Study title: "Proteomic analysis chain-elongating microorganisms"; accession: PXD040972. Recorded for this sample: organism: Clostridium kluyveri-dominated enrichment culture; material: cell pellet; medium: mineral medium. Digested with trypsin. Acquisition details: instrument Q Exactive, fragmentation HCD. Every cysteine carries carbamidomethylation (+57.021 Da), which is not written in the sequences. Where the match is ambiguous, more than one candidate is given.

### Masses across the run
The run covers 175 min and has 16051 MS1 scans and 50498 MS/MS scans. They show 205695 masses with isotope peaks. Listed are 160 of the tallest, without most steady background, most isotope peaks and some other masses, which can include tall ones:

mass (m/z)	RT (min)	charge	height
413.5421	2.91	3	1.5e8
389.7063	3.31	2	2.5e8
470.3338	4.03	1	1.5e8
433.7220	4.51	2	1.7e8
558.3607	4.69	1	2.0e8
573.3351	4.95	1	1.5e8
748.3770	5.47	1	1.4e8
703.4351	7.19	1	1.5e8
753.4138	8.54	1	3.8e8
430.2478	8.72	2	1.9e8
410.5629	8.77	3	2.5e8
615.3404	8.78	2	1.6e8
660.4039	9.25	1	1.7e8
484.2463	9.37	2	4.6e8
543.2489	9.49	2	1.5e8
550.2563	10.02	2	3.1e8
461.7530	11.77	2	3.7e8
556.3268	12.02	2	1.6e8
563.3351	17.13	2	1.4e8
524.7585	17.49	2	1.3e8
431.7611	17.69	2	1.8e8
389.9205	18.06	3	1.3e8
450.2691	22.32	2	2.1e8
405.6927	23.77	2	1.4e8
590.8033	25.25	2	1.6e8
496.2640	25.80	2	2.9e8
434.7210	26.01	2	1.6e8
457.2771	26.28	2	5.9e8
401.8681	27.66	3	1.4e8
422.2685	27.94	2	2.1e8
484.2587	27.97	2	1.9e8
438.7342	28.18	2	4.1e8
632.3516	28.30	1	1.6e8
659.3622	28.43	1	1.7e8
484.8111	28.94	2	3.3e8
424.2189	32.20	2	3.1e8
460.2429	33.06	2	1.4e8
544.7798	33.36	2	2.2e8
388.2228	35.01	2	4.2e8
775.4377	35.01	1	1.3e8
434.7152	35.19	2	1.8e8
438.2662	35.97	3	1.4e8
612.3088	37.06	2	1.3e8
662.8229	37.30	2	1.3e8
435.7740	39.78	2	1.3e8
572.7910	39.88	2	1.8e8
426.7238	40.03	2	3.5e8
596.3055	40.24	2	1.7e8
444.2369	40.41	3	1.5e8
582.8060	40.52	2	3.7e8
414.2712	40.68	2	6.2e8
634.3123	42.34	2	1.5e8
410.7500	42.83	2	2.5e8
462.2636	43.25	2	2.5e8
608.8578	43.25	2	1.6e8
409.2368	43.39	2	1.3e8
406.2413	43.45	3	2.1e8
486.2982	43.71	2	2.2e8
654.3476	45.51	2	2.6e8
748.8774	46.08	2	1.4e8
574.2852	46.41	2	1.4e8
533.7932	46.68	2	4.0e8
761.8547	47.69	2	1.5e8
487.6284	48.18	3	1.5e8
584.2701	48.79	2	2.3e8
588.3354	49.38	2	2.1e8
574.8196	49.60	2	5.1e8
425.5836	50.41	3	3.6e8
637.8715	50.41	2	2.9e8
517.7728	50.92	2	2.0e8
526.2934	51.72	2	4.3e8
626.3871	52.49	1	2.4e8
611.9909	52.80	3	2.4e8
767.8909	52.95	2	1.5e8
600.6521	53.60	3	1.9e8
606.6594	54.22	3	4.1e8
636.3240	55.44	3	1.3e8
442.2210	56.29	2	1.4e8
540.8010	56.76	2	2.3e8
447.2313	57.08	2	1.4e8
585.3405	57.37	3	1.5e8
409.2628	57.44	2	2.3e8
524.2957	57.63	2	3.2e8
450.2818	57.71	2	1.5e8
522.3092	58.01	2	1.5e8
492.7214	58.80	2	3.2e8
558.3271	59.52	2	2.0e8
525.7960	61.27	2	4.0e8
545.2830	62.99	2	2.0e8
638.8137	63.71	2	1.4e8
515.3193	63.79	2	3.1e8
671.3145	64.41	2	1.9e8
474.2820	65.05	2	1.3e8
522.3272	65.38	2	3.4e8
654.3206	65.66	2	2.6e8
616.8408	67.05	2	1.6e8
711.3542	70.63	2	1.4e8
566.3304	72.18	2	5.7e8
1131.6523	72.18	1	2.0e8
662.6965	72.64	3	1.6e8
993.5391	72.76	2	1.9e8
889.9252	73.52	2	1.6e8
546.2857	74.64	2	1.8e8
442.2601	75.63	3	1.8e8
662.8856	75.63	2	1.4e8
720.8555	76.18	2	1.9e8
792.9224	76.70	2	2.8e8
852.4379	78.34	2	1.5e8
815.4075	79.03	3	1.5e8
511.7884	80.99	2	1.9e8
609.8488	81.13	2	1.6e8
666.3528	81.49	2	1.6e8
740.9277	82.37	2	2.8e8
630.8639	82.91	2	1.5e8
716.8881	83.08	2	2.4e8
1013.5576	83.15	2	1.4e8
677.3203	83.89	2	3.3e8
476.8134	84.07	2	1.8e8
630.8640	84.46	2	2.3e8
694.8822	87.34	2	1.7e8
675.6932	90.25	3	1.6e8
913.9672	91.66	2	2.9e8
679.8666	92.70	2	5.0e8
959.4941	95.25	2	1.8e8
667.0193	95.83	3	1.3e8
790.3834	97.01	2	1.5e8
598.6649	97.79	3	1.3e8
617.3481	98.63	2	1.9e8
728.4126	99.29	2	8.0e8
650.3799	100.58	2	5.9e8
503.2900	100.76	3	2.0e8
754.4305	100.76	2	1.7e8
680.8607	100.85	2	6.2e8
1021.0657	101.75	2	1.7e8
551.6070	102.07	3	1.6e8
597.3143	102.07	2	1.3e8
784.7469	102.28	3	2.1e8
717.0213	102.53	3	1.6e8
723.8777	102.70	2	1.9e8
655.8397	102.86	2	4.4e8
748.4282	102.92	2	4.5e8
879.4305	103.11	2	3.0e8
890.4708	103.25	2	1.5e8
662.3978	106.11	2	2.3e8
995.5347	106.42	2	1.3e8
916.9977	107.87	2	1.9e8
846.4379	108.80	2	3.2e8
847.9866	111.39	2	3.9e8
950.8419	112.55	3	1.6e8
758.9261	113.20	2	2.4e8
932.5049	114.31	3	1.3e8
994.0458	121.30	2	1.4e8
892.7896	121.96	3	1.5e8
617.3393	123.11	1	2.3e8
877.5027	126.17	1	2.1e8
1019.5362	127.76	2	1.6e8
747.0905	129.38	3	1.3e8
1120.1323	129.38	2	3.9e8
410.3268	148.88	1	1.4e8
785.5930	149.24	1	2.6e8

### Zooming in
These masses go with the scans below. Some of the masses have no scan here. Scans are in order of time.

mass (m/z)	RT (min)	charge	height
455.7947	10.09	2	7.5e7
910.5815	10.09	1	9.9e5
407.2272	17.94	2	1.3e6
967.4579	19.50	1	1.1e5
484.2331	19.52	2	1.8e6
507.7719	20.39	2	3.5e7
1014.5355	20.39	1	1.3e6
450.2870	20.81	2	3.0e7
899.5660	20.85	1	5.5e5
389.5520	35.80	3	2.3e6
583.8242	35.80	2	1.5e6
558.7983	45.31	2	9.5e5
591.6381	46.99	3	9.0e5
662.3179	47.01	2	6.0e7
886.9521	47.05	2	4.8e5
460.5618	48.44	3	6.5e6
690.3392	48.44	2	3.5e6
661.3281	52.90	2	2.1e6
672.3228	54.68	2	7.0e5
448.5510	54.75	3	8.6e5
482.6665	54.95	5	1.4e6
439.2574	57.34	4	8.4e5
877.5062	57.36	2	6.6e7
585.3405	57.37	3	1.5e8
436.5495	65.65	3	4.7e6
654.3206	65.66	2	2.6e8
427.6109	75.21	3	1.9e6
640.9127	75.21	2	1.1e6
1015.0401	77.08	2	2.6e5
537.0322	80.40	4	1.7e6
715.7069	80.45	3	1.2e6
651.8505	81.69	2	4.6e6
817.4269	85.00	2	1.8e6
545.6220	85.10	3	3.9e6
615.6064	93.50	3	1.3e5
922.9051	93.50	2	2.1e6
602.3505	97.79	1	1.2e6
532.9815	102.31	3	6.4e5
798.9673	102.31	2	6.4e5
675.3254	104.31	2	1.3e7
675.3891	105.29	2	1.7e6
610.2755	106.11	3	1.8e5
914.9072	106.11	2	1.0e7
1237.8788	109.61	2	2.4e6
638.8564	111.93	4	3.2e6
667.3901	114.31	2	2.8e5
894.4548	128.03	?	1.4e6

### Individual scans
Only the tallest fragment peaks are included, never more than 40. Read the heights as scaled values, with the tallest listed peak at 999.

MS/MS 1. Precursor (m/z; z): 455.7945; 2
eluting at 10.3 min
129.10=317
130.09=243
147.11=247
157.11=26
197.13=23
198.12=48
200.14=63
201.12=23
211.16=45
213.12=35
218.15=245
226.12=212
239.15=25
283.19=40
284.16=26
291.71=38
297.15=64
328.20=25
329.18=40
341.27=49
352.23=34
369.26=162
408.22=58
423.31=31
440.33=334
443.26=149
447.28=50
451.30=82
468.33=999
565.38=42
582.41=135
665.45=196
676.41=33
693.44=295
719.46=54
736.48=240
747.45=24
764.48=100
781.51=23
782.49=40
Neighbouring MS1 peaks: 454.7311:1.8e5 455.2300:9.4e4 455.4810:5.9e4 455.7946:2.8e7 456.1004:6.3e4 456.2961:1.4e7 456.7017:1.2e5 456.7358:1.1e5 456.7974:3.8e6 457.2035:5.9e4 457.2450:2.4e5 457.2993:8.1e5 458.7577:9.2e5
Potential peptides: {"RVLVPQAK": "firm"}
Fragment matches:
147.11 → y1
218.15 → y2
443.26 → y4
369.26 → b3
468.33 → b4
565.38 → b5
283.19 → b5^2+
693.44 → b6
764.48 → b7
129.10 → y1-18
130.09 → y1-17
200.14 → y2-18
201.12 → y2-17
328.20 → y3-18
329.18 → y3-17
239.15 → b2-17
352.23 → b3-17
451.30 → b4-17
676.41 → b6-17
747.45 → b7-17
341.27 → a3
440.33 → a4
665.45 → a6
736.48 → a7
447.28 → parent-17^2+
197.13 → internal VP
198.12 → internal PQ-28
226.12 → internal PQ
297.15 → internal PQA

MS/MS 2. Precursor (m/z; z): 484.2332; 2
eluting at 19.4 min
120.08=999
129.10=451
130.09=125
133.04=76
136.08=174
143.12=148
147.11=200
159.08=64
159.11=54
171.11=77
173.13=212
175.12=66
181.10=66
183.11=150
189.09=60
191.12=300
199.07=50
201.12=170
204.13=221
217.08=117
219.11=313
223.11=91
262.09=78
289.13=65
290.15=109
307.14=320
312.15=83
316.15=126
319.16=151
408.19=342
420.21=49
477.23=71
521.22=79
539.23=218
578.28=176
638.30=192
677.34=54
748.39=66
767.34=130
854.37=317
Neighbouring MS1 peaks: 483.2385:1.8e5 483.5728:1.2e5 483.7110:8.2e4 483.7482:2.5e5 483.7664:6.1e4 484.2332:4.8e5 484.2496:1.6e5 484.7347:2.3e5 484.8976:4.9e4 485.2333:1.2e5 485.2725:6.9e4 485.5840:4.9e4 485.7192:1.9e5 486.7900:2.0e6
Potential peptides: {"ISEVMTCK": "firm"}
Fragment matches:
147.11 → y1
307.14 → y2
408.19 → y3
539.23 → y4
638.30 → y5
767.34 → y6
854.37 → y7
201.12 → b2
129.10 → y1-18
130.09 → y1-17
289.13 → y2-18
521.22 → y4-18
183.11 → b2-18
312.15 → b3-18
173.13 → a2
316.15 → internal SEV
133.04 → imm. C(cam)

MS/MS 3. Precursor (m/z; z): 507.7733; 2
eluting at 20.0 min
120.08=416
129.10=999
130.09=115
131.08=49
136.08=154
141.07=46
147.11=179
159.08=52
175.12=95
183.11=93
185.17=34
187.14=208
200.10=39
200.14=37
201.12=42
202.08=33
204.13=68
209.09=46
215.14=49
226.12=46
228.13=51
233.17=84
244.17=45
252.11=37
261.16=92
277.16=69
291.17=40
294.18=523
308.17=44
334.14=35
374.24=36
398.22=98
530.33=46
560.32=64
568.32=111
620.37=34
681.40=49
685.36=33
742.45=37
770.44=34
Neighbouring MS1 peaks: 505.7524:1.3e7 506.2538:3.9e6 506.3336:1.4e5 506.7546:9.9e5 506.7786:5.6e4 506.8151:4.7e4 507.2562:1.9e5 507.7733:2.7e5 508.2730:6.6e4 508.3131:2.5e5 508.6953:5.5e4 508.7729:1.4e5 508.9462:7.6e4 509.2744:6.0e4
Potential peptides: {"ADFIAVHNK": "firm"}
Fragment matches:
147.11 → y1
261.16 → y2
398.22 → y3
568.32 → y5
681.40 → y6
334.14 → b3
129.10 → y1-18
130.09 → y1-17
159.08 → a2
308.17 → internal AVH
120.08 → imm. F

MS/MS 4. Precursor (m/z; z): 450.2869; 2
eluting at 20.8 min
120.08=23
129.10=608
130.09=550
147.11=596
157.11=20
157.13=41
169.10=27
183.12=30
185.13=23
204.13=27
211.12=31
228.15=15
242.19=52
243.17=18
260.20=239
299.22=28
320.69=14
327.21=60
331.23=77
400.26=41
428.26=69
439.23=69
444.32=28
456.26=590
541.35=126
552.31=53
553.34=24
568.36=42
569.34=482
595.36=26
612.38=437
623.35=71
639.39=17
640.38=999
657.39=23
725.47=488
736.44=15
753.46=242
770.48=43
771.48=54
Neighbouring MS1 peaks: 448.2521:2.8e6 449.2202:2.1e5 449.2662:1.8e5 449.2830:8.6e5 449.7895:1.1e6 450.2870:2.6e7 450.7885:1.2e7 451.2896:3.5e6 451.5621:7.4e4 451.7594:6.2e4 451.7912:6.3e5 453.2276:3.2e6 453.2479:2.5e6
Potential peptides: {"RAVEIALK": "good"}
Fragment matches:
147.11 → y1
260.20 → y2
331.23 → y3
444.32 → y4
228.15 → b2
327.21 → b3
456.26 → b4
569.34 → b5
640.38 → b6
320.69 → b6^2+
753.46 → b7
129.10 → y1-18
130.09 → y1-17
242.19 → y2-18
243.17 → y2-17
211.12 → b2-17
439.23 → b4-17
552.31 → b5-17
623.35 → b6-17
736.44 → b7-17
299.22 → a3
428.26 → a4
541.35 → a5
612.38 → a6
725.47 → a7
157.13 → internal IA-28
185.13 → internal IA

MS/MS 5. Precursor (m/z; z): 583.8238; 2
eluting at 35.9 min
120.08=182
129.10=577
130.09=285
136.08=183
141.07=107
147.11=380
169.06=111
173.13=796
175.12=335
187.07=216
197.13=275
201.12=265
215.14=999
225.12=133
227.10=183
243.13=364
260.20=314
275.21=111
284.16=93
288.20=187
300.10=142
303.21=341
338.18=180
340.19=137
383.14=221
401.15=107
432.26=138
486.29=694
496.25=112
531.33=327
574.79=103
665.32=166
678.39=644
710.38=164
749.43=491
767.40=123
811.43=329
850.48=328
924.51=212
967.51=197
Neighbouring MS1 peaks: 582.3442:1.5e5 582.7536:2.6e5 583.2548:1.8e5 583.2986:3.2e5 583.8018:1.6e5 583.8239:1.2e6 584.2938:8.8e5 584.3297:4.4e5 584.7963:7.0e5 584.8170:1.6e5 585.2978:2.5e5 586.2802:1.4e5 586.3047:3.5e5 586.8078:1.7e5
Potential peptides: {"ELLTSHPEIK": "firm"}
Fragment matches:
147.11 → y1
260.20 → y2
486.29 → y4
710.38 → y6
811.43 → y7
924.51 → y8
243.13 → b2
129.10 → y1-18
130.09 → y1-17
225.12 → b2-18
215.14 → a2
340.19 → internal PEI

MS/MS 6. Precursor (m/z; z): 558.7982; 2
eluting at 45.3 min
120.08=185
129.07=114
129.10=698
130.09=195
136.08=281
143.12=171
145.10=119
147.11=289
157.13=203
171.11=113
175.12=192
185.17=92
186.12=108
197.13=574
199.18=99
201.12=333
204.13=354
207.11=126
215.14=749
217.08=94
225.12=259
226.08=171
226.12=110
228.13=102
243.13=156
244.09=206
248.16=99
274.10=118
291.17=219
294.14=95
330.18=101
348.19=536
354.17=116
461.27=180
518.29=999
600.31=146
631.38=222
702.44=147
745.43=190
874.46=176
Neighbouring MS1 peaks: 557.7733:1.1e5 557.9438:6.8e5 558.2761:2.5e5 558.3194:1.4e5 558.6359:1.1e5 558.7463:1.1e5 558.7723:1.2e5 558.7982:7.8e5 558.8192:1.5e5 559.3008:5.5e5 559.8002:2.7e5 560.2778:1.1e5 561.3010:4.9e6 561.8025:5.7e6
Potential peptides: {"ELENIGLGSGK": "firm"}
Fragment matches:
147.11 → y1
204.13 → y2
291.17 → y3
348.19 → y4
461.27 → y5
518.29 → y6
631.38 → y7
745.43 → y8
874.46 → y9
243.13 → b2
129.10 → y1-18
130.09 → y1-17
186.12 → y2-18
330.18 → y4-18
225.12 → b2-18
354.17 → b3-18
215.14 → a2
143.12 → internal IG-28
171.11 → internal IG
226.08 → internal EN-18
228.13 → internal NI
244.09 → internal EN

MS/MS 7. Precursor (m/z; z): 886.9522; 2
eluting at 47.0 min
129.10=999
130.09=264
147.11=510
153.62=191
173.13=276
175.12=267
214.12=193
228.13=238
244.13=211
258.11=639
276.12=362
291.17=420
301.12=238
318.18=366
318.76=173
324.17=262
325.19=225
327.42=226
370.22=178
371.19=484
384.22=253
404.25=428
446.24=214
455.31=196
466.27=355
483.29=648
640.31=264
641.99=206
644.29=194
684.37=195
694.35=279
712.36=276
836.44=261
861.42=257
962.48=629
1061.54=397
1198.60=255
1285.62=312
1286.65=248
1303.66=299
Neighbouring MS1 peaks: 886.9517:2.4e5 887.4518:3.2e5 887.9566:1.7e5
Potential peptides: {"TSSIVSHVTGMQVQGNK": "firm"}
Fragment matches:
147.11 → y1
318.18 → y3
446.24 → y4
861.42 → y8
962.48 → y9
1061.54 → y10
1198.60 → y11
1285.62 → y12
276.12 → b3
712.36 → b7
129.10 → y1-18
130.09 → y1-17
244.13 → y2-17
258.11 → b3-18
371.19 → b4-18
694.35 → b7-18
684.37 → a7
228.13 → internal QV
324.17 → internal VSH

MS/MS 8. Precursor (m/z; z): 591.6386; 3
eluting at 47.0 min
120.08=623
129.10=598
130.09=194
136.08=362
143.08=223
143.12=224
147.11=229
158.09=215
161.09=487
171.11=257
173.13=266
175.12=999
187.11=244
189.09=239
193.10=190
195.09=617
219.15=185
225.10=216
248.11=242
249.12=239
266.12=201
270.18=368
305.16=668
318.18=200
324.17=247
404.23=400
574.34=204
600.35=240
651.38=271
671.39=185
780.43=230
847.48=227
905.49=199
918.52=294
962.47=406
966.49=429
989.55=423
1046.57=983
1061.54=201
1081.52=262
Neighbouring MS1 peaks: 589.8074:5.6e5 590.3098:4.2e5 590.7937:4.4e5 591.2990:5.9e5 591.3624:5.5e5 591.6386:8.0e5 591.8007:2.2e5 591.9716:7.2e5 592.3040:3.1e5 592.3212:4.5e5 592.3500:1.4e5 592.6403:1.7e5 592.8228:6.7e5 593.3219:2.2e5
Same neutral mass as scan 7, at another charge and at about the same time. Recurring here: scan 7's y1, y3, y9 and y10.
Potential peptides: {"TSSIVSHVTGMQVQGNK": "good"}
Fragment matches:
147.11 → y1
318.18 → y3
962.47 → y9
1061.54 → y10
189.09 → b2
129.10 → y1-18
130.09 → y1-17
161.09 → a2

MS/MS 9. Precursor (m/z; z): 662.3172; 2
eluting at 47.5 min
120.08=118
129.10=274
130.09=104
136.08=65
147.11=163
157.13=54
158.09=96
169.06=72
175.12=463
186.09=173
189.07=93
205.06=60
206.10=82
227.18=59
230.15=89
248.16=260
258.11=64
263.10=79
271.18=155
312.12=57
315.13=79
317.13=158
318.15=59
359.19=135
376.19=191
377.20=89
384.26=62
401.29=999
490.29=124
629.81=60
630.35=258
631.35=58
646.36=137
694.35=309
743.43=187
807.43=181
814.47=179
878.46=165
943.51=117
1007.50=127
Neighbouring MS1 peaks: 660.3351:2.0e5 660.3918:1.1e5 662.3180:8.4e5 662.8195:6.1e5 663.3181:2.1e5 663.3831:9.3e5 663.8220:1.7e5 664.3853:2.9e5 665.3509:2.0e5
Potential peptides: {"MGQEALGM(+15.99)IETK": "firm"}
Fragment matches:
147.11 → y1
248.16 → y2
377.20 → y3
490.29 → y4
694.35 → y6
807.43 → y7
878.46 → y8
1007.50 → y9
189.07 → b2
317.13 → b3
129.10 → y1-18
130.09 → y1-17
230.15 → y2-18
359.19 → y3-18
630.35 → y6-64
743.43 → y7-64
814.47 → y8-64
943.51 → y9-64
315.13 → internal GQE
318.15 → internal LGM(+15.99)

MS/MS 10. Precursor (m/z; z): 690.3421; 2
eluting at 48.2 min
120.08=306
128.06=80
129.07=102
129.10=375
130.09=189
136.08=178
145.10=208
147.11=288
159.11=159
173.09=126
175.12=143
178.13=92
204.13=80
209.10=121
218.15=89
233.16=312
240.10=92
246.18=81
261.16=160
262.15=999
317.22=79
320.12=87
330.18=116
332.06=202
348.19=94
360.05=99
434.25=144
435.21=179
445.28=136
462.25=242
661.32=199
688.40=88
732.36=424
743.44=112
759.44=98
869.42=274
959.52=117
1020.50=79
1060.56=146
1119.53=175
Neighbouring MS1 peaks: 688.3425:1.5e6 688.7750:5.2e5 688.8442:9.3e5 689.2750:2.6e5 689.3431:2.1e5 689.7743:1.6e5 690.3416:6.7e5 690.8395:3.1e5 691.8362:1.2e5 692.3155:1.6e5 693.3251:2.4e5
Potential peptides: {"LFSYHANIGDSR": "firm"}
Fragment matches:
175.12 → y1
262.15 → y2
661.32 → y6
732.36 → y7
869.42 → y8
435.21 → y8^2+
1119.53 → y10
261.16 → b2
348.19 → b3
330.18 → b3-18
233.16 → a2
209.10 → internal HA
120.08 → imm. F
136.08 → imm. Y

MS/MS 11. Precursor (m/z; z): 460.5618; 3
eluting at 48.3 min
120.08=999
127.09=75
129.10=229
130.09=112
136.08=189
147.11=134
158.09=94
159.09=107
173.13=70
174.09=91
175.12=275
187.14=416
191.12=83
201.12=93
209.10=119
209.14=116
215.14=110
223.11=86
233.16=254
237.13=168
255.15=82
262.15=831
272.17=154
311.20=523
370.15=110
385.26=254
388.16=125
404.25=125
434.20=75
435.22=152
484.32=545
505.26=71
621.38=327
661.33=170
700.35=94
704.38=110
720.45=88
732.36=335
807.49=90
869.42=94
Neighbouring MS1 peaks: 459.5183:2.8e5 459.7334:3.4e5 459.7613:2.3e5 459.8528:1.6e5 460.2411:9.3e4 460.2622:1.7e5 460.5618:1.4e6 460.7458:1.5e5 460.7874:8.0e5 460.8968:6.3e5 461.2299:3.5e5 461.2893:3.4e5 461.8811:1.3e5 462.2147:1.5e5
The same neutral mass as scan 10, at another charge and at about the same time. The peaks in common include scan 10's y1, y2, y6, y7, y8 and y8^2+.
Potential peptides: {"LFSYHANIGDSR": "firm"}
Fragment matches:
175.12 → y1
262.15 → y2
434.20 → y4
661.33 → y6
732.36 → y7
869.42 → y8
435.22 → y8^2+
158.09 → y1-17
233.16 → a2
209.10 → internal HA
370.15 → internal SYH-18
388.16 → internal SYH
120.08 → imm. F
136.08 → imm. Y

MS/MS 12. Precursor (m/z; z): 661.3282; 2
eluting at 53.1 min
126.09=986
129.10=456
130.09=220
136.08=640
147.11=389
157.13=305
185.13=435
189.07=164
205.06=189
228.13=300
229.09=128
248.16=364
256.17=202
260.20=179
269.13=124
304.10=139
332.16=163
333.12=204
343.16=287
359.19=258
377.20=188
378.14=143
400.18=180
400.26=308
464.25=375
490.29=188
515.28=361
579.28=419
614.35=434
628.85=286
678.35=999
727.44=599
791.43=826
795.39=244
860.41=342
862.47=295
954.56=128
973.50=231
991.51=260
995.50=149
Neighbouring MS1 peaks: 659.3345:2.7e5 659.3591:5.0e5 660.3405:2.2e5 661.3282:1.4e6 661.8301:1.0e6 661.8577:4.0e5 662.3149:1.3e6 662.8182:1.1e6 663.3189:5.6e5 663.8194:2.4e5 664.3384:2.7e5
Potential peptides: unknown

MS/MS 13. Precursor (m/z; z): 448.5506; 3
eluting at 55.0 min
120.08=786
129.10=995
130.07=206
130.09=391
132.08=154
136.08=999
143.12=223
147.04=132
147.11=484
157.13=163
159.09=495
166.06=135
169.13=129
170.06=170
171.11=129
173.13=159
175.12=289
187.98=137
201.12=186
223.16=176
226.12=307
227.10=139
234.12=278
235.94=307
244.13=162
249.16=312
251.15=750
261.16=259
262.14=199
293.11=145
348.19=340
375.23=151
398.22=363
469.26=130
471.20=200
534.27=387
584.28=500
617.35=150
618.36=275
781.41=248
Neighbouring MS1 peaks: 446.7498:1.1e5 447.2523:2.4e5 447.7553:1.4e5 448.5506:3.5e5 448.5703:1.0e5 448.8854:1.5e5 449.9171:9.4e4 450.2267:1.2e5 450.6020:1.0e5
Potential peptides: {"LHFADPEWSNK": "firm"}
Fragment matches:
147.11 → y1
261.16 → y2
348.19 → y3
534.27 → y4
251.15 → b2
398.22 → b3
469.26 → b4
584.28 → b5
129.10 → y1-18
130.09 → y1-17
244.13 → y2-17
223.16 → a2
227.10 → internal PE
471.20 → internal HFAD
120.08 → imm. F
159.09 → imm. W

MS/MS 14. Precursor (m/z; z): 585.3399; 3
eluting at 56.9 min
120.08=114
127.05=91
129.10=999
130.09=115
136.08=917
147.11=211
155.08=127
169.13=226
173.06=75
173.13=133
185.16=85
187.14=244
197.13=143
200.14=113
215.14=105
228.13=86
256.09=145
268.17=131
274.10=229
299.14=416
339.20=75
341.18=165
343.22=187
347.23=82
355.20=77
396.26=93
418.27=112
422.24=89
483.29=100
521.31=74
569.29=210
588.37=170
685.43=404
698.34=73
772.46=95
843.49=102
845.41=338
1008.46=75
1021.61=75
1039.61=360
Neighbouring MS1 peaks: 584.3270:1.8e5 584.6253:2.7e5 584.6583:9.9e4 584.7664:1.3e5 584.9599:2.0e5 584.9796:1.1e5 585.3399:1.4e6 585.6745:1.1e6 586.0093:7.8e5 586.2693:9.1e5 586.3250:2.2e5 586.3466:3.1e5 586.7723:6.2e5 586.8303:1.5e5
Potential peptides: {"GDTITVKPVASPGIATVK": "firm"}
Fragment matches:
147.11 → y1
347.23 → y3
418.27 → y4
588.37 → y6
685.43 → y7
343.22 → y7^2+
772.46 → y8
843.49 → y9
1039.61 → y11
173.06 → b2
274.10 → b3
129.10 → y1-18
130.09 → y1-17
1021.61 → y11-18
256.09 → b3-18
569.29 → b6-18
268.17 → internal PVA
339.20 → internal PGIA
355.20 → internal PVAS
396.26 → internal KPVA

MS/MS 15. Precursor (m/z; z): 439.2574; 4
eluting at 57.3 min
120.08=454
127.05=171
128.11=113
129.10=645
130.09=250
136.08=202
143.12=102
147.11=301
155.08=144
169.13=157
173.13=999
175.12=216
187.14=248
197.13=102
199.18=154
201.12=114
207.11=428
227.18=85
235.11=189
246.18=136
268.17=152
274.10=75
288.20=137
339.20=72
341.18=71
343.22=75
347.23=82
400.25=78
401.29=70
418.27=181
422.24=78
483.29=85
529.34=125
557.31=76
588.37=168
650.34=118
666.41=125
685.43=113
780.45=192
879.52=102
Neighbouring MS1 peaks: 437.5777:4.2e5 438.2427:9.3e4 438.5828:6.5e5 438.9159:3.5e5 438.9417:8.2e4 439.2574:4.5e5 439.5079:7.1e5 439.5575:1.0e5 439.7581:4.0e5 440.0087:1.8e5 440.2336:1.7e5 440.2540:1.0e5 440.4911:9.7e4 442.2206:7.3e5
The same neutral mass as scan 14, in a different charge state and at about the same time. Shared peaks include that scan's b3, y1, y3, y4, y6, y7 and y7^2+.
Potential peptides: {"GDTITVKPVASPGIATVK": "good"}
Fragment matches:
147.11 → y1
246.18 → y2
347.23 → y3
418.27 → y4
588.37 → y6
685.43 → y7
343.22 → y7^2+
274.10 → b3
129.10 → y1-18
130.09 → y1-17
400.25 → y4-18
201.12 → y4-17^2+
268.17 → internal PVA
339.20 → internal PGIA
Probable second peptide in the scan: SISFVNHQILR (3+, m/z 438.58): y1 175.12, y2 288.20, y4 529.34, y5 666.41, y6 780.45, y7 879.52

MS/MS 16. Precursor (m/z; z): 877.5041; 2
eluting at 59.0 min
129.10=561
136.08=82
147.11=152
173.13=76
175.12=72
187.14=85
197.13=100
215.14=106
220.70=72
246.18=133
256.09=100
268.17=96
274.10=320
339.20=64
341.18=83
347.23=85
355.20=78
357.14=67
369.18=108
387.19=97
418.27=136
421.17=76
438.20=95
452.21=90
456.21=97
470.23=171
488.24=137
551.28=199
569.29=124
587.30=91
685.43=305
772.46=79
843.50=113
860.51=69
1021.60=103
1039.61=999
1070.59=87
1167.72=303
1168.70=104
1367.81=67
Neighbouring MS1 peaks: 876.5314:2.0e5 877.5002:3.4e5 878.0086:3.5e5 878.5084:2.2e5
The same neutral mass as scan 14, in a different charge state, but 2 min later. Shared peaks include that scan's b3, y1, y3, y4, y7, y8, y9 and y11.
Potential peptides: {"GDTITVKPVASPGIATVK": "firm"}
Fragment matches:
147.11 → y1
246.18 → y2
347.23 → y3
418.27 → y4
685.43 → y7
772.46 → y8
843.50 → y9
1039.61 → y11
1167.72 → y12
274.10 → b3
387.19 → b4
488.24 → b5
587.30 → b6
129.10 → y1-18
1021.60 → y11-18
256.09 → b3-18
369.18 → b4-18
470.23 → b5-18
569.29 → b6-18
187.14 → internal TI-28
197.13 → internal PV
215.14 → internal TI
268.17 → internal PVA
339.20 → internal PGIA
355.20 → internal PVAS

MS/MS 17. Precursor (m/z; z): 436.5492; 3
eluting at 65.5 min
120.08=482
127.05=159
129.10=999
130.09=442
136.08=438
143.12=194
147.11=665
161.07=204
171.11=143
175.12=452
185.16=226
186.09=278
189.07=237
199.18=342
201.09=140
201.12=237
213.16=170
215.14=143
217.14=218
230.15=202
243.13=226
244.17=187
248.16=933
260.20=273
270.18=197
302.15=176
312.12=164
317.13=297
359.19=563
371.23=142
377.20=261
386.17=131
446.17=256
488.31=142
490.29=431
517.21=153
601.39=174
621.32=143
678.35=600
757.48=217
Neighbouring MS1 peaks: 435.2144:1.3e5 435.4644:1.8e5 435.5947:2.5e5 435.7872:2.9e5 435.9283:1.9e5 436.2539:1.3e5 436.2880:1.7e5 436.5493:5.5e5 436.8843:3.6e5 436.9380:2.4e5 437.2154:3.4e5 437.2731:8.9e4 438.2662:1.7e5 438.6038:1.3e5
Against scan 9, the neutral mass is about 15.99 Da lighter. The peaks in common include that scan's b2, b3, y1, y2, y3 and y4. Shifted by that mass: that scan's y6 to 678.35.
Potential peptides: {"MGQEALGMIETK": "firm"}
Fragment matches:
147.11 → y1
248.16 → y2
377.20 → y3
490.29 → y4
678.35 → y6
189.07 → b2
317.13 → b3
446.17 → b4
517.21 → b5
129.10 → y1-18
130.09 → y1-17
230.15 → y2-18
359.19 → y3-18
161.07 → a2
143.12 → internal LG-28
171.11 → internal LG
186.09 → internal GQ
201.09 → internal EA
215.14 → internal IE-28
243.13 → internal IE
302.15 → internal LGM
386.17 → internal GQEA

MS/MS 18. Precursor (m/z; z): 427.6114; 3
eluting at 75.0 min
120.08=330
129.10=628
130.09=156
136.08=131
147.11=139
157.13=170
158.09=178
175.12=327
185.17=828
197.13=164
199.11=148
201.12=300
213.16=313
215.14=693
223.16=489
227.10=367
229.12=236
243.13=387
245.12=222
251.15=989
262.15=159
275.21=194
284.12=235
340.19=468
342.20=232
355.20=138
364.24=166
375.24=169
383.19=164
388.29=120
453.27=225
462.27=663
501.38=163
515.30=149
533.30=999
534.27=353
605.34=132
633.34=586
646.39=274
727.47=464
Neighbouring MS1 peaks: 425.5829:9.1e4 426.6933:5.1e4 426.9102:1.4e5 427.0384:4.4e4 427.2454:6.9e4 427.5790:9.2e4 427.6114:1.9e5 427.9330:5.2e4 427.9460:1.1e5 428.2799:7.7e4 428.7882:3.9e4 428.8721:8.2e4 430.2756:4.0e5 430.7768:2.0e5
Potential peptides: {"LVELVPEIIKK": "firm"}
Fragment matches:
147.11 → y1
275.21 → y2
388.29 → y3
501.38 → y4
727.47 → y6
364.24 → y6^2+
213.16 → b2
342.20 → b3
129.10 → y1-18
130.09 → y1-17
185.17 → a2
340.19 → internal PEI
453.27 → internal PEII

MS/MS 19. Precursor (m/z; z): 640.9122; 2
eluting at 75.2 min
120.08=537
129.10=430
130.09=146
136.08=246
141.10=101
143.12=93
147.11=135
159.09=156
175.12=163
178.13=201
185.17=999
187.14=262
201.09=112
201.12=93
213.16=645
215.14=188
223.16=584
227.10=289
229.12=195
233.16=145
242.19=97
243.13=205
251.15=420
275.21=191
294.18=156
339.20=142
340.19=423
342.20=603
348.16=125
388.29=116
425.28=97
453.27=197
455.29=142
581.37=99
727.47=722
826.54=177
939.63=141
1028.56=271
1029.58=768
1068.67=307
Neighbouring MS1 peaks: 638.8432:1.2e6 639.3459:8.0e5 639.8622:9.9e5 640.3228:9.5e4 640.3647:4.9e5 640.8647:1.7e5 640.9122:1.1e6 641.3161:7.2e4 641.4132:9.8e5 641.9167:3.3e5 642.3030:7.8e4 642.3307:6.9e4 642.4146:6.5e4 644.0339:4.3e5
Same neutral mass as scan 18, in a different charge state and at about the same time. Recurring here: that scan's b2, b3, y1, y2, y3 and y6.
Potential peptides: {"LVELVPEIIKK": "firm"}
Fragment matches:
147.11 → y1
275.21 → y2
388.29 → y3
727.47 → y6
826.54 → y7
939.63 → y8
1068.67 → y9
213.16 → b2
342.20 → b3
455.29 → b4
129.10 → y1-18
130.09 → y1-17
185.17 → a2
340.19 → internal PEI
453.27 → internal PEII
581.37 → internal PEIIK

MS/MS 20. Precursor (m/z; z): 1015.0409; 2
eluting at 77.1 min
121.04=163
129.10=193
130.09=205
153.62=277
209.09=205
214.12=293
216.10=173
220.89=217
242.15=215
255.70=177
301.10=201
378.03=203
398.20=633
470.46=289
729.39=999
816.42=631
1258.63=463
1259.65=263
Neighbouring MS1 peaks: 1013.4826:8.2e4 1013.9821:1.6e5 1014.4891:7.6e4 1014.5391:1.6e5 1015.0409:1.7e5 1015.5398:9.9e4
Potential peptides: {"VNTTIQIGNTGISPGSGIGNK at M+1": "tentative"}
Fragment matches:
729.39 → y8
816.42 → y9
1258.63 → y14
214.12 → b2
129.10 → y1-18
130.09 → y1-17
398.20 → b4-18
216.10 → internal NT
242.15 → internal IQ

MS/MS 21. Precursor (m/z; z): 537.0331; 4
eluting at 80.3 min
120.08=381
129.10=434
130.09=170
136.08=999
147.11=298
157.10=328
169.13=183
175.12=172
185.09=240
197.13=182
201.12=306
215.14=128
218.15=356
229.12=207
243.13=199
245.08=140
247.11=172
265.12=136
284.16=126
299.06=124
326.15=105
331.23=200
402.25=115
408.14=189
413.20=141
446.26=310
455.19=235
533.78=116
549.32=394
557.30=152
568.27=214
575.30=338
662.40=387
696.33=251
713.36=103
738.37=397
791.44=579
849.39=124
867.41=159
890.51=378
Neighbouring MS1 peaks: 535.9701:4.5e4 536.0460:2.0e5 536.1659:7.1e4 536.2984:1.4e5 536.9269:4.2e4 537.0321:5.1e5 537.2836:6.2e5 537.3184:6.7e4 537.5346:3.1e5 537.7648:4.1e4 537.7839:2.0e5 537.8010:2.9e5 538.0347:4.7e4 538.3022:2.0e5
Potential peptides: {"TSHEIQKIEVLEYEDLAK": "firm"}
Fragment matches:
147.11 → y1
218.15 → y2
331.23 → y3
446.26 → y4
575.30 → y5
738.37 → y6
867.41 → y7
326.15 → b3
455.19 → b4
568.27 → b5
696.33 → b6
533.78 → b9^2+
129.10 → y1-18
130.09 → y1-17
201.12 → y2-17
849.39 → y7-18
215.14 → internal EI-28
229.12 → internal EV
243.13 → internal EI
245.08 → internal ED
408.14 → internal YED
136.08 → imm. Y

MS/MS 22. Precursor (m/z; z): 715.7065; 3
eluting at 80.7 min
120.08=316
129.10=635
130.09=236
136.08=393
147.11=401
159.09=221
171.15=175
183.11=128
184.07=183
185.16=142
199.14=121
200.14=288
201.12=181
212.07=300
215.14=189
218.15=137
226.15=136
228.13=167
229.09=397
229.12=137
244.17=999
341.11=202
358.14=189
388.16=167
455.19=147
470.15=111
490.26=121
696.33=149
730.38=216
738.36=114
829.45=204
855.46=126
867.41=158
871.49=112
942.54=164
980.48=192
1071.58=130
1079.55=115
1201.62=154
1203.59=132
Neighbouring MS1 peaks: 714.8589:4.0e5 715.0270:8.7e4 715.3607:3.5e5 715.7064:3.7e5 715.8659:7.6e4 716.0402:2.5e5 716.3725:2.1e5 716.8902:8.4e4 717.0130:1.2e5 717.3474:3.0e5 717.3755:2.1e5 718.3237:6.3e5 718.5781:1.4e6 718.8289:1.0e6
The same neutral mass as scan 21, at another charge and at about the same time. Recurring here: scan 21's b4, b6, y1, y2, y6 and y7.
Potential peptides: {"TSHEIQKIEVLEYEDLAK": "good"}
Fragment matches:
147.11 → y1
218.15 → y2
738.36 → y6
867.41 → y7
980.48 → y8
1079.55 → y9
455.19 → b4
696.33 → b6
129.10 → y1-18
130.09 → y1-17
200.14 → y2-18
201.12 → y2-17
136.08 → imm. Y

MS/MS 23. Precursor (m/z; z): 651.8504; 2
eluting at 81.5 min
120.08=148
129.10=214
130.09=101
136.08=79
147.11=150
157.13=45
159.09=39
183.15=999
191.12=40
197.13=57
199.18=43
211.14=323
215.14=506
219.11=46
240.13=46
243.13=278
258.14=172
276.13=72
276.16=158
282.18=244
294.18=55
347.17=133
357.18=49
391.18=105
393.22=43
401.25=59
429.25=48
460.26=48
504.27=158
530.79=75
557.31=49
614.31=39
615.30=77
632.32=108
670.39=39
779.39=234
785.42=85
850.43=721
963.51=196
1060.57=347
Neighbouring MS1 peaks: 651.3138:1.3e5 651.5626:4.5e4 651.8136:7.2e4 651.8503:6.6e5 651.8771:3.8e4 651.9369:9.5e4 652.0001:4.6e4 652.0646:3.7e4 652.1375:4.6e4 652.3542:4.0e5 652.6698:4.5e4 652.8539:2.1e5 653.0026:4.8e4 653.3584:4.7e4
Potential peptides: {"IEPIAFQLDEK": "firm"}
Fragment matches:
147.11 → y1
276.16 → y2
391.18 → y3
504.27 → y4
632.32 → y5
779.39 → y6
850.43 → y7
963.51 → y8
1060.57 → y9
530.79 → y9^2+
243.13 → b2
129.10 → y1-18
130.09 → y1-17
258.14 → y2-18
614.31 → y5-18
615.30 → y5-17
215.14 → a2
183.15 → internal PI-28
191.12 → internal AF-28
211.14 → internal PI
219.11 → internal AF
276.13 → internal FQ
282.18 → internal PIA
347.17 → internal AFQ
357.18 → internal QLD
429.25 → internal PIAF
460.26 → internal IAFQ
670.39 → internal PIAFQL
120.08 → imm. F

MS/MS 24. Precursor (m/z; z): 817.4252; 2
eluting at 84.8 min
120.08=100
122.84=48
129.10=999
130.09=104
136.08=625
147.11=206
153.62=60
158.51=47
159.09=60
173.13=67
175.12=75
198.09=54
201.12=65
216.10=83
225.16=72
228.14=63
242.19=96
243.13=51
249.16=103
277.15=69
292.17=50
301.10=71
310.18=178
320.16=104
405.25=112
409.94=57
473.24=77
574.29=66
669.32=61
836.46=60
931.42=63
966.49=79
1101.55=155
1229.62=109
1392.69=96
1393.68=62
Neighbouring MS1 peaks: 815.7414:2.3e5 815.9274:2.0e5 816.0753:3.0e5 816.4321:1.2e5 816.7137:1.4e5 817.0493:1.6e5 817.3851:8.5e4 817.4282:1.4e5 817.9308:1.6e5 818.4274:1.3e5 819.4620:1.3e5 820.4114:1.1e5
Potential peptides: {"LKYQGLDLETYYK": "firm"}
Fragment matches:
147.11 → y1
310.18 → y2
473.24 → y3
574.29 → y4
1101.55 → y9
1229.62 → y10
1392.69 → y11
242.19 → b2
405.25 → b3
129.10 → y1-18
130.09 → y1-17
292.17 → y2-18
225.16 → b2-17
243.13 → internal LE
136.08 → imm. Y

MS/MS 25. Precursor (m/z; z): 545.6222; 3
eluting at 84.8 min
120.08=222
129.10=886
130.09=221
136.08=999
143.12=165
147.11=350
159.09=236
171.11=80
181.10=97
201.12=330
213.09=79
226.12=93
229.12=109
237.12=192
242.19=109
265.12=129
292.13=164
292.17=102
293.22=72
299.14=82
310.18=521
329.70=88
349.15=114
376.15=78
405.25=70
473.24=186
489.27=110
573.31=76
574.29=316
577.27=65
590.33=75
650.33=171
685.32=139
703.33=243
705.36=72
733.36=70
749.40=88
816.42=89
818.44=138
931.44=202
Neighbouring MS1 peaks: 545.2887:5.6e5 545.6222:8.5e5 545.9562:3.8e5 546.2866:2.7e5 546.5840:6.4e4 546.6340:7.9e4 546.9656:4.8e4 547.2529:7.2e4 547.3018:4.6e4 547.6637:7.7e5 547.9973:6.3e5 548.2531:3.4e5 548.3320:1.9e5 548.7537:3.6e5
Potential peptides: {"LKYQGLDLETYYK at M+1": "firm"}
Fragment matches:
147.11 → y1
310.18 → y2
473.24 → y3
237.12 → y3^2+
574.29 → y4
703.33 → y5
816.42 → y6
931.44 → y7
242.19 → b2
405.25 → b3
590.33 → b5
818.44 → b7
129.10 → y1-18
130.09 → y1-17
292.17 → y2-18
685.32 → y5-18
573.31 → b5-17
143.12 → internal GL-28
171.11 → internal GL
201.12 → internal LD-28
229.12 → internal LD
265.12 → internal TY
292.13 → internal YQ
349.15 → internal YQG
136.08 → imm. Y

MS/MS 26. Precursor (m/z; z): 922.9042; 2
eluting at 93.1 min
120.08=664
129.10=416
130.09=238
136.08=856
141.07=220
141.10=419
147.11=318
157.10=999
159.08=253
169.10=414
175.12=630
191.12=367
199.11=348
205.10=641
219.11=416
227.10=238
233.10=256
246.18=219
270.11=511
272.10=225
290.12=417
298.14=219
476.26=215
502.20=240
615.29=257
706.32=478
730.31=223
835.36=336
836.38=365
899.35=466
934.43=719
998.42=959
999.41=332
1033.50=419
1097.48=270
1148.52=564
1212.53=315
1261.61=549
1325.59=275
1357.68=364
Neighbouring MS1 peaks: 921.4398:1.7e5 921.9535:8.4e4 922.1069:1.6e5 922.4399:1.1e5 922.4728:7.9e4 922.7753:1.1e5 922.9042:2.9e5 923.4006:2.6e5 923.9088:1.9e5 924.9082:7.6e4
Potential peptides: {"TMGTELDVVEGM(+15.99)EFDR": "firm"}
Fragment matches:
175.12 → y1
899.35 → y7
998.42 → y8
1097.48 → y9
1212.53 → y10
1325.59 → y11
233.10 → b2
290.12 → b3
706.32 → y6-64
835.36 → y7-64
1033.50 → y9-64
1148.52 → y10-64
272.10 → b3-18
502.20 → b5-18
615.29 → b6-18
730.31 → b7-18
205.10 → a2
120.08 → imm. F

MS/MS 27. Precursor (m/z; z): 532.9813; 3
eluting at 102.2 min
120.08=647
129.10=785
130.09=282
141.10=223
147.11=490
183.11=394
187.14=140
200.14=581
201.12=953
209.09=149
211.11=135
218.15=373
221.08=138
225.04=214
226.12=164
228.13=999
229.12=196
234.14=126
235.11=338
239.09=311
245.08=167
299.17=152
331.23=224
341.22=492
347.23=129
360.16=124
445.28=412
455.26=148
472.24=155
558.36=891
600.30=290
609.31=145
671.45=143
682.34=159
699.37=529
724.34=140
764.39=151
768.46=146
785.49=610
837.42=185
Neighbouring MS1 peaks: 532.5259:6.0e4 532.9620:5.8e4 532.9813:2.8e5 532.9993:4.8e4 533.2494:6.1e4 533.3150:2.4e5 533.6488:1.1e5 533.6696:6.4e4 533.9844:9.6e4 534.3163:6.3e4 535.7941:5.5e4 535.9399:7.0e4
Potential peptides: {"LNKEDVINILNLAK": "firm"}
Fragment matches:
147.11 → y1
218.15 → y2
331.23 → y3
445.28 → y4
558.36 → y5
671.45 → y6
785.49 → y7
228.13 → b2
600.30 → b5
699.37 → b6
129.10 → y1-18
130.09 → y1-17
201.12 → y2-17
768.46 → y7-17
211.11 → b2-17
682.34 → b6-17
200.14 → a2
245.08 → internal ED
299.17 → internal NLA
341.22 → internal INI
455.26 → internal NILN
472.24 → internal KEDV

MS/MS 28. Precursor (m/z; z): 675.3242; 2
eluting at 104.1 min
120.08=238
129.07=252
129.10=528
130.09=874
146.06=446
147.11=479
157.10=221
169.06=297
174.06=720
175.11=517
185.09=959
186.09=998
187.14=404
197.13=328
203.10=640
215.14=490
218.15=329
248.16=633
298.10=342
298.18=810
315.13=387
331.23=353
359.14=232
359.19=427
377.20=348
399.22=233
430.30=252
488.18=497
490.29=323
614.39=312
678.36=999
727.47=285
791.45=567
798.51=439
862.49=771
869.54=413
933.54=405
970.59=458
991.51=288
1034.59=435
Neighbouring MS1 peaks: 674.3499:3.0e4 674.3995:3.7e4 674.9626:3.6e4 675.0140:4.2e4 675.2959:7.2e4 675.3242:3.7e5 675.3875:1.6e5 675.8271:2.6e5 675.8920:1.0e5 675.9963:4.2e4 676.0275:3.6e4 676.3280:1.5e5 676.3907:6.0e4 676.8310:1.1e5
Relative to scan 17, the neutral mass is about 42.01 Da heavier. The peaks in common include that scan's y1, y2, y3 and y4. Shifted by that mass: scan 17's b3 to 359.14, b4 to 488.18.
Potential peptides: {"(+42.01)-MGQEALGMIETK": "firm"}
Fragment matches:
147.11 → y1
248.16 → y2
377.20 → y3
490.29 → y4
991.51 → y9
174.06 → b1
359.14 → b3
488.18 → b4
129.10 → y1-18
130.09 → y1-17
359.19 → y3-18
146.06 → a1
315.13 → internal GQE

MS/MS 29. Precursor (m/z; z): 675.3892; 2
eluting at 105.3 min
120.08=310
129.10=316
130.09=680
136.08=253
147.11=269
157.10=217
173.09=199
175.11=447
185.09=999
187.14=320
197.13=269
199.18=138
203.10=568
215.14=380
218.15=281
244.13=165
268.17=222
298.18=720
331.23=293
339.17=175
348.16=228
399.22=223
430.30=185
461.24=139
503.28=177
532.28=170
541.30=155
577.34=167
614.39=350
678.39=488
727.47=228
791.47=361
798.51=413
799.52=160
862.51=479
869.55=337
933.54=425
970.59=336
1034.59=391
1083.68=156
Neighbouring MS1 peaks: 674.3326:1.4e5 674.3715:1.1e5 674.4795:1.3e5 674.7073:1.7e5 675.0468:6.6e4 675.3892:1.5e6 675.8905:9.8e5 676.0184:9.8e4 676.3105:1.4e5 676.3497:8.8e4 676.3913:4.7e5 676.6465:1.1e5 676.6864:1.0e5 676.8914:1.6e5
Potential peptides: {"TTLTAAITM(+15.99)VLAK": "firm"}
Fragment matches:
147.11 → y1
218.15 → y2
331.23 → y3
430.30 → y4
577.34 → y5
678.39 → y6
791.47 → y7
862.51 → y8
933.54 → y9
1034.59 → y10
203.10 → b2
129.10 → y1-18
130.09 → y1-17
614.39 → y6-64
727.47 → y7-64
798.51 → y8-64
869.55 → y9-64
970.59 → y10-64
1083.68 → y11-64
185.09 → b2-18
298.18 → b3-18
399.22 → b4-18
541.30 → b6-18
175.11 → a2
173.09 → internal TA
187.14 → internal TL-28
197.13 → internal TL-18
215.14 → internal TL
244.13 → internal TAA
348.16 → internal TM(+15.99)V
461.24 → internal ITM(+15.99)V

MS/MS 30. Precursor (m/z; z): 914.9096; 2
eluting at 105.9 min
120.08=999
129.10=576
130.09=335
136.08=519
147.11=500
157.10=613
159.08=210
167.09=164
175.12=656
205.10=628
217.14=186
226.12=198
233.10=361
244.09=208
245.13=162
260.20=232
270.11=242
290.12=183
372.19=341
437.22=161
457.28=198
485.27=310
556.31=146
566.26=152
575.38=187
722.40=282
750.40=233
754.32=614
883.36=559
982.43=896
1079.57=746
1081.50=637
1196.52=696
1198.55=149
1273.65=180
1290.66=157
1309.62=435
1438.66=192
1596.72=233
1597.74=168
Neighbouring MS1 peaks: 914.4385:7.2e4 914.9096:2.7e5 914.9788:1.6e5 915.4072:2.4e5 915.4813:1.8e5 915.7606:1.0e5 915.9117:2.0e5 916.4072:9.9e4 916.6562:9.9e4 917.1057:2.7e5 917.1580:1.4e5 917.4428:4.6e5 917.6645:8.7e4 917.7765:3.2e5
Compared with scan 26, this peptide measures about 15.99 Da lighter. Shared peaks include that scan's b2, b3 and y1. Shifted by that mass: that scan's y7 to 883.36, y8 to 982.43, y9 to 1081.50, y10 to 1196.52, y11 to 1309.62.
Potential peptides: {"TMGTELDVVEGMEFDR": "firm"}
Fragment matches:
175.12 → y1
437.22 → y3
566.26 → y4
754.32 → y6
883.36 → y7
982.43 → y8
1081.50 → y9
1196.52 → y10
1309.62 → y11
1438.66 → y12
1596.72 → y14
233.10 → b2
290.12 → b3
205.10 → a2
159.08 → internal GT
120.08 → imm. F

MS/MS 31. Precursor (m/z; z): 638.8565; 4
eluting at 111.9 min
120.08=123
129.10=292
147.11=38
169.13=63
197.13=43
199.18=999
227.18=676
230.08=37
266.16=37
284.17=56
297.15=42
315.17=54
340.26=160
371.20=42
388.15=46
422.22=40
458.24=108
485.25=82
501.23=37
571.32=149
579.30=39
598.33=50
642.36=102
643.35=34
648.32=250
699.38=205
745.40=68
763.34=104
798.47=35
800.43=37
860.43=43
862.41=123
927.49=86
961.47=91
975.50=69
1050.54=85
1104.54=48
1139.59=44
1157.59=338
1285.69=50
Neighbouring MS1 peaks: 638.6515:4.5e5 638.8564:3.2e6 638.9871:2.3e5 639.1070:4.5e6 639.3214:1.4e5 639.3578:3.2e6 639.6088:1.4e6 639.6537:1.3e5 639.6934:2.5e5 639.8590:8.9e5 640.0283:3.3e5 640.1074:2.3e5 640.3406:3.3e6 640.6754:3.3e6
Potential peptides: unidentified

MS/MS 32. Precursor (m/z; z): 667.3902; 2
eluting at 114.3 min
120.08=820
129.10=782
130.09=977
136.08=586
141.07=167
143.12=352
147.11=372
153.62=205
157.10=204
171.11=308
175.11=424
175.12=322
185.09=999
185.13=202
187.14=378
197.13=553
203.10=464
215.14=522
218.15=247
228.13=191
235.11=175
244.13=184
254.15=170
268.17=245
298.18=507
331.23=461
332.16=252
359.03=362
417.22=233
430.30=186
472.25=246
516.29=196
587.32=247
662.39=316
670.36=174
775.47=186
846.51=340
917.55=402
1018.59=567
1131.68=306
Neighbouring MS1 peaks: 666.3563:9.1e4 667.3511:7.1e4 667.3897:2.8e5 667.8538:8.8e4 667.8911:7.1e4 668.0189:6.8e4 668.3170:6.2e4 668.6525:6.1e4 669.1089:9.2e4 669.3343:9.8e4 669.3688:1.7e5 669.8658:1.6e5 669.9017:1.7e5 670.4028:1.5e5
Against scan 29, this peptide measures about 16.00 Da lighter. Recurring here: scan 29's b2, y1, y2, y3 and y4. Shifted by that mass: scan 29's y6 to 662.39, y7 to 775.47, y8 to 846.51, y9 to 917.55, y10 to 1018.59.
Potential peptides: {"TTLTAAITMVLAK": "firm"}
Fragment matches:
147.11 → y1
218.15 → y2
331.23 → y3
430.30 → y4
662.39 → y6
775.47 → y7
846.51 → y8
917.55 → y9
1018.59 → y10
1131.68 → y11
203.10 → b2
129.10 → y1-18
130.09 → y1-17
185.09 → b2-18
298.18 → b3-18
175.11 → a2
185.13 → internal AI
187.14 → internal TL-28
197.13 → internal TL-18
215.14 → internal TL
244.13 → internal TAA
332.16 → internal TMV

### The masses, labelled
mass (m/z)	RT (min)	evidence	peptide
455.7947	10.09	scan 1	RVLVPQAK
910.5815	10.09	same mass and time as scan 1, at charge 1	RVLVPQAK
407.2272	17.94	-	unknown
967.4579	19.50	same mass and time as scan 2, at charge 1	ISEVMTCK
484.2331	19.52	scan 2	ISEVMTCK
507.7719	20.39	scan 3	ADFIAVHNK
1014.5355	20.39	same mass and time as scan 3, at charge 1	ADFIAVHNK
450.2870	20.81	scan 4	RAVEIALK
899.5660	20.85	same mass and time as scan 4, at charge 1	RAVEIALK
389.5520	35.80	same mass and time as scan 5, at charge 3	ELLTSHPEIK
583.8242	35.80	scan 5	ELLTSHPEIK
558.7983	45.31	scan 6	ELENIGLGSGK
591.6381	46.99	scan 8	TSSIVSHVTGMQVQGNK
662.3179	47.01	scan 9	MGQEALGM(+15.99)IETK
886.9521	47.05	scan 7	TSSIVSHVTGMQVQGNK
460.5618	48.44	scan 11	LFSYHANIGDSR
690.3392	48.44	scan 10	LFSYHANIGDSR
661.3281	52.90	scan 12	unknown
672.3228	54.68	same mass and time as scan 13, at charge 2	LHFADPEWSNK
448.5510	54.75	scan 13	LHFADPEWSNK
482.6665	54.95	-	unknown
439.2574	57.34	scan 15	GDTITVKPVASPGIATVK
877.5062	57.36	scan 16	GDTITVKPVASPGIATVK
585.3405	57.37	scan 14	GDTITVKPVASPGIATVK
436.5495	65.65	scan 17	MGQEALGMIETK
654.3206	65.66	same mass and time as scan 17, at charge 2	MGQEALGMIETK
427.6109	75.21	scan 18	LVELVPEIIKK
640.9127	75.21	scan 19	LVELVPEIIKK
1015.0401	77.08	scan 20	VNTTIQIGNTGISPGSGIGNK at M+1 (uncertain)
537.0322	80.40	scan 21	TSHEIQKIEVLEYEDLAK
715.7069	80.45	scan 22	TSHEIQKIEVLEYEDLAK
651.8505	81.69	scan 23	IEPIAFQLDEK
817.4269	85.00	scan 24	LKYQGLDLETYYK
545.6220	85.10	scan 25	LKYQGLDLETYYK at M+1
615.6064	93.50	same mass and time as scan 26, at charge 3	TMGTELDVVEGM(+15.99)EFDR
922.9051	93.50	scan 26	TMGTELDVVEGM(+15.99)EFDR
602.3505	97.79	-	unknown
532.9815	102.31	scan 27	LNKEDVINILNLAK
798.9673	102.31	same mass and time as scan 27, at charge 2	LNKEDVINILNLAK
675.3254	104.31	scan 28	(+42.01)-MGQEALGMIETK
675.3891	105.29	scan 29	TTLTAAITM(+15.99)VLAK
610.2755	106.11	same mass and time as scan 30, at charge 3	TMGTELDVVEGMEFDR
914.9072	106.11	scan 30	TMGTELDVVEGMEFDR
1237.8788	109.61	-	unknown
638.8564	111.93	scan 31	unknown
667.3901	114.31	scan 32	TTLTAAITMVLAK
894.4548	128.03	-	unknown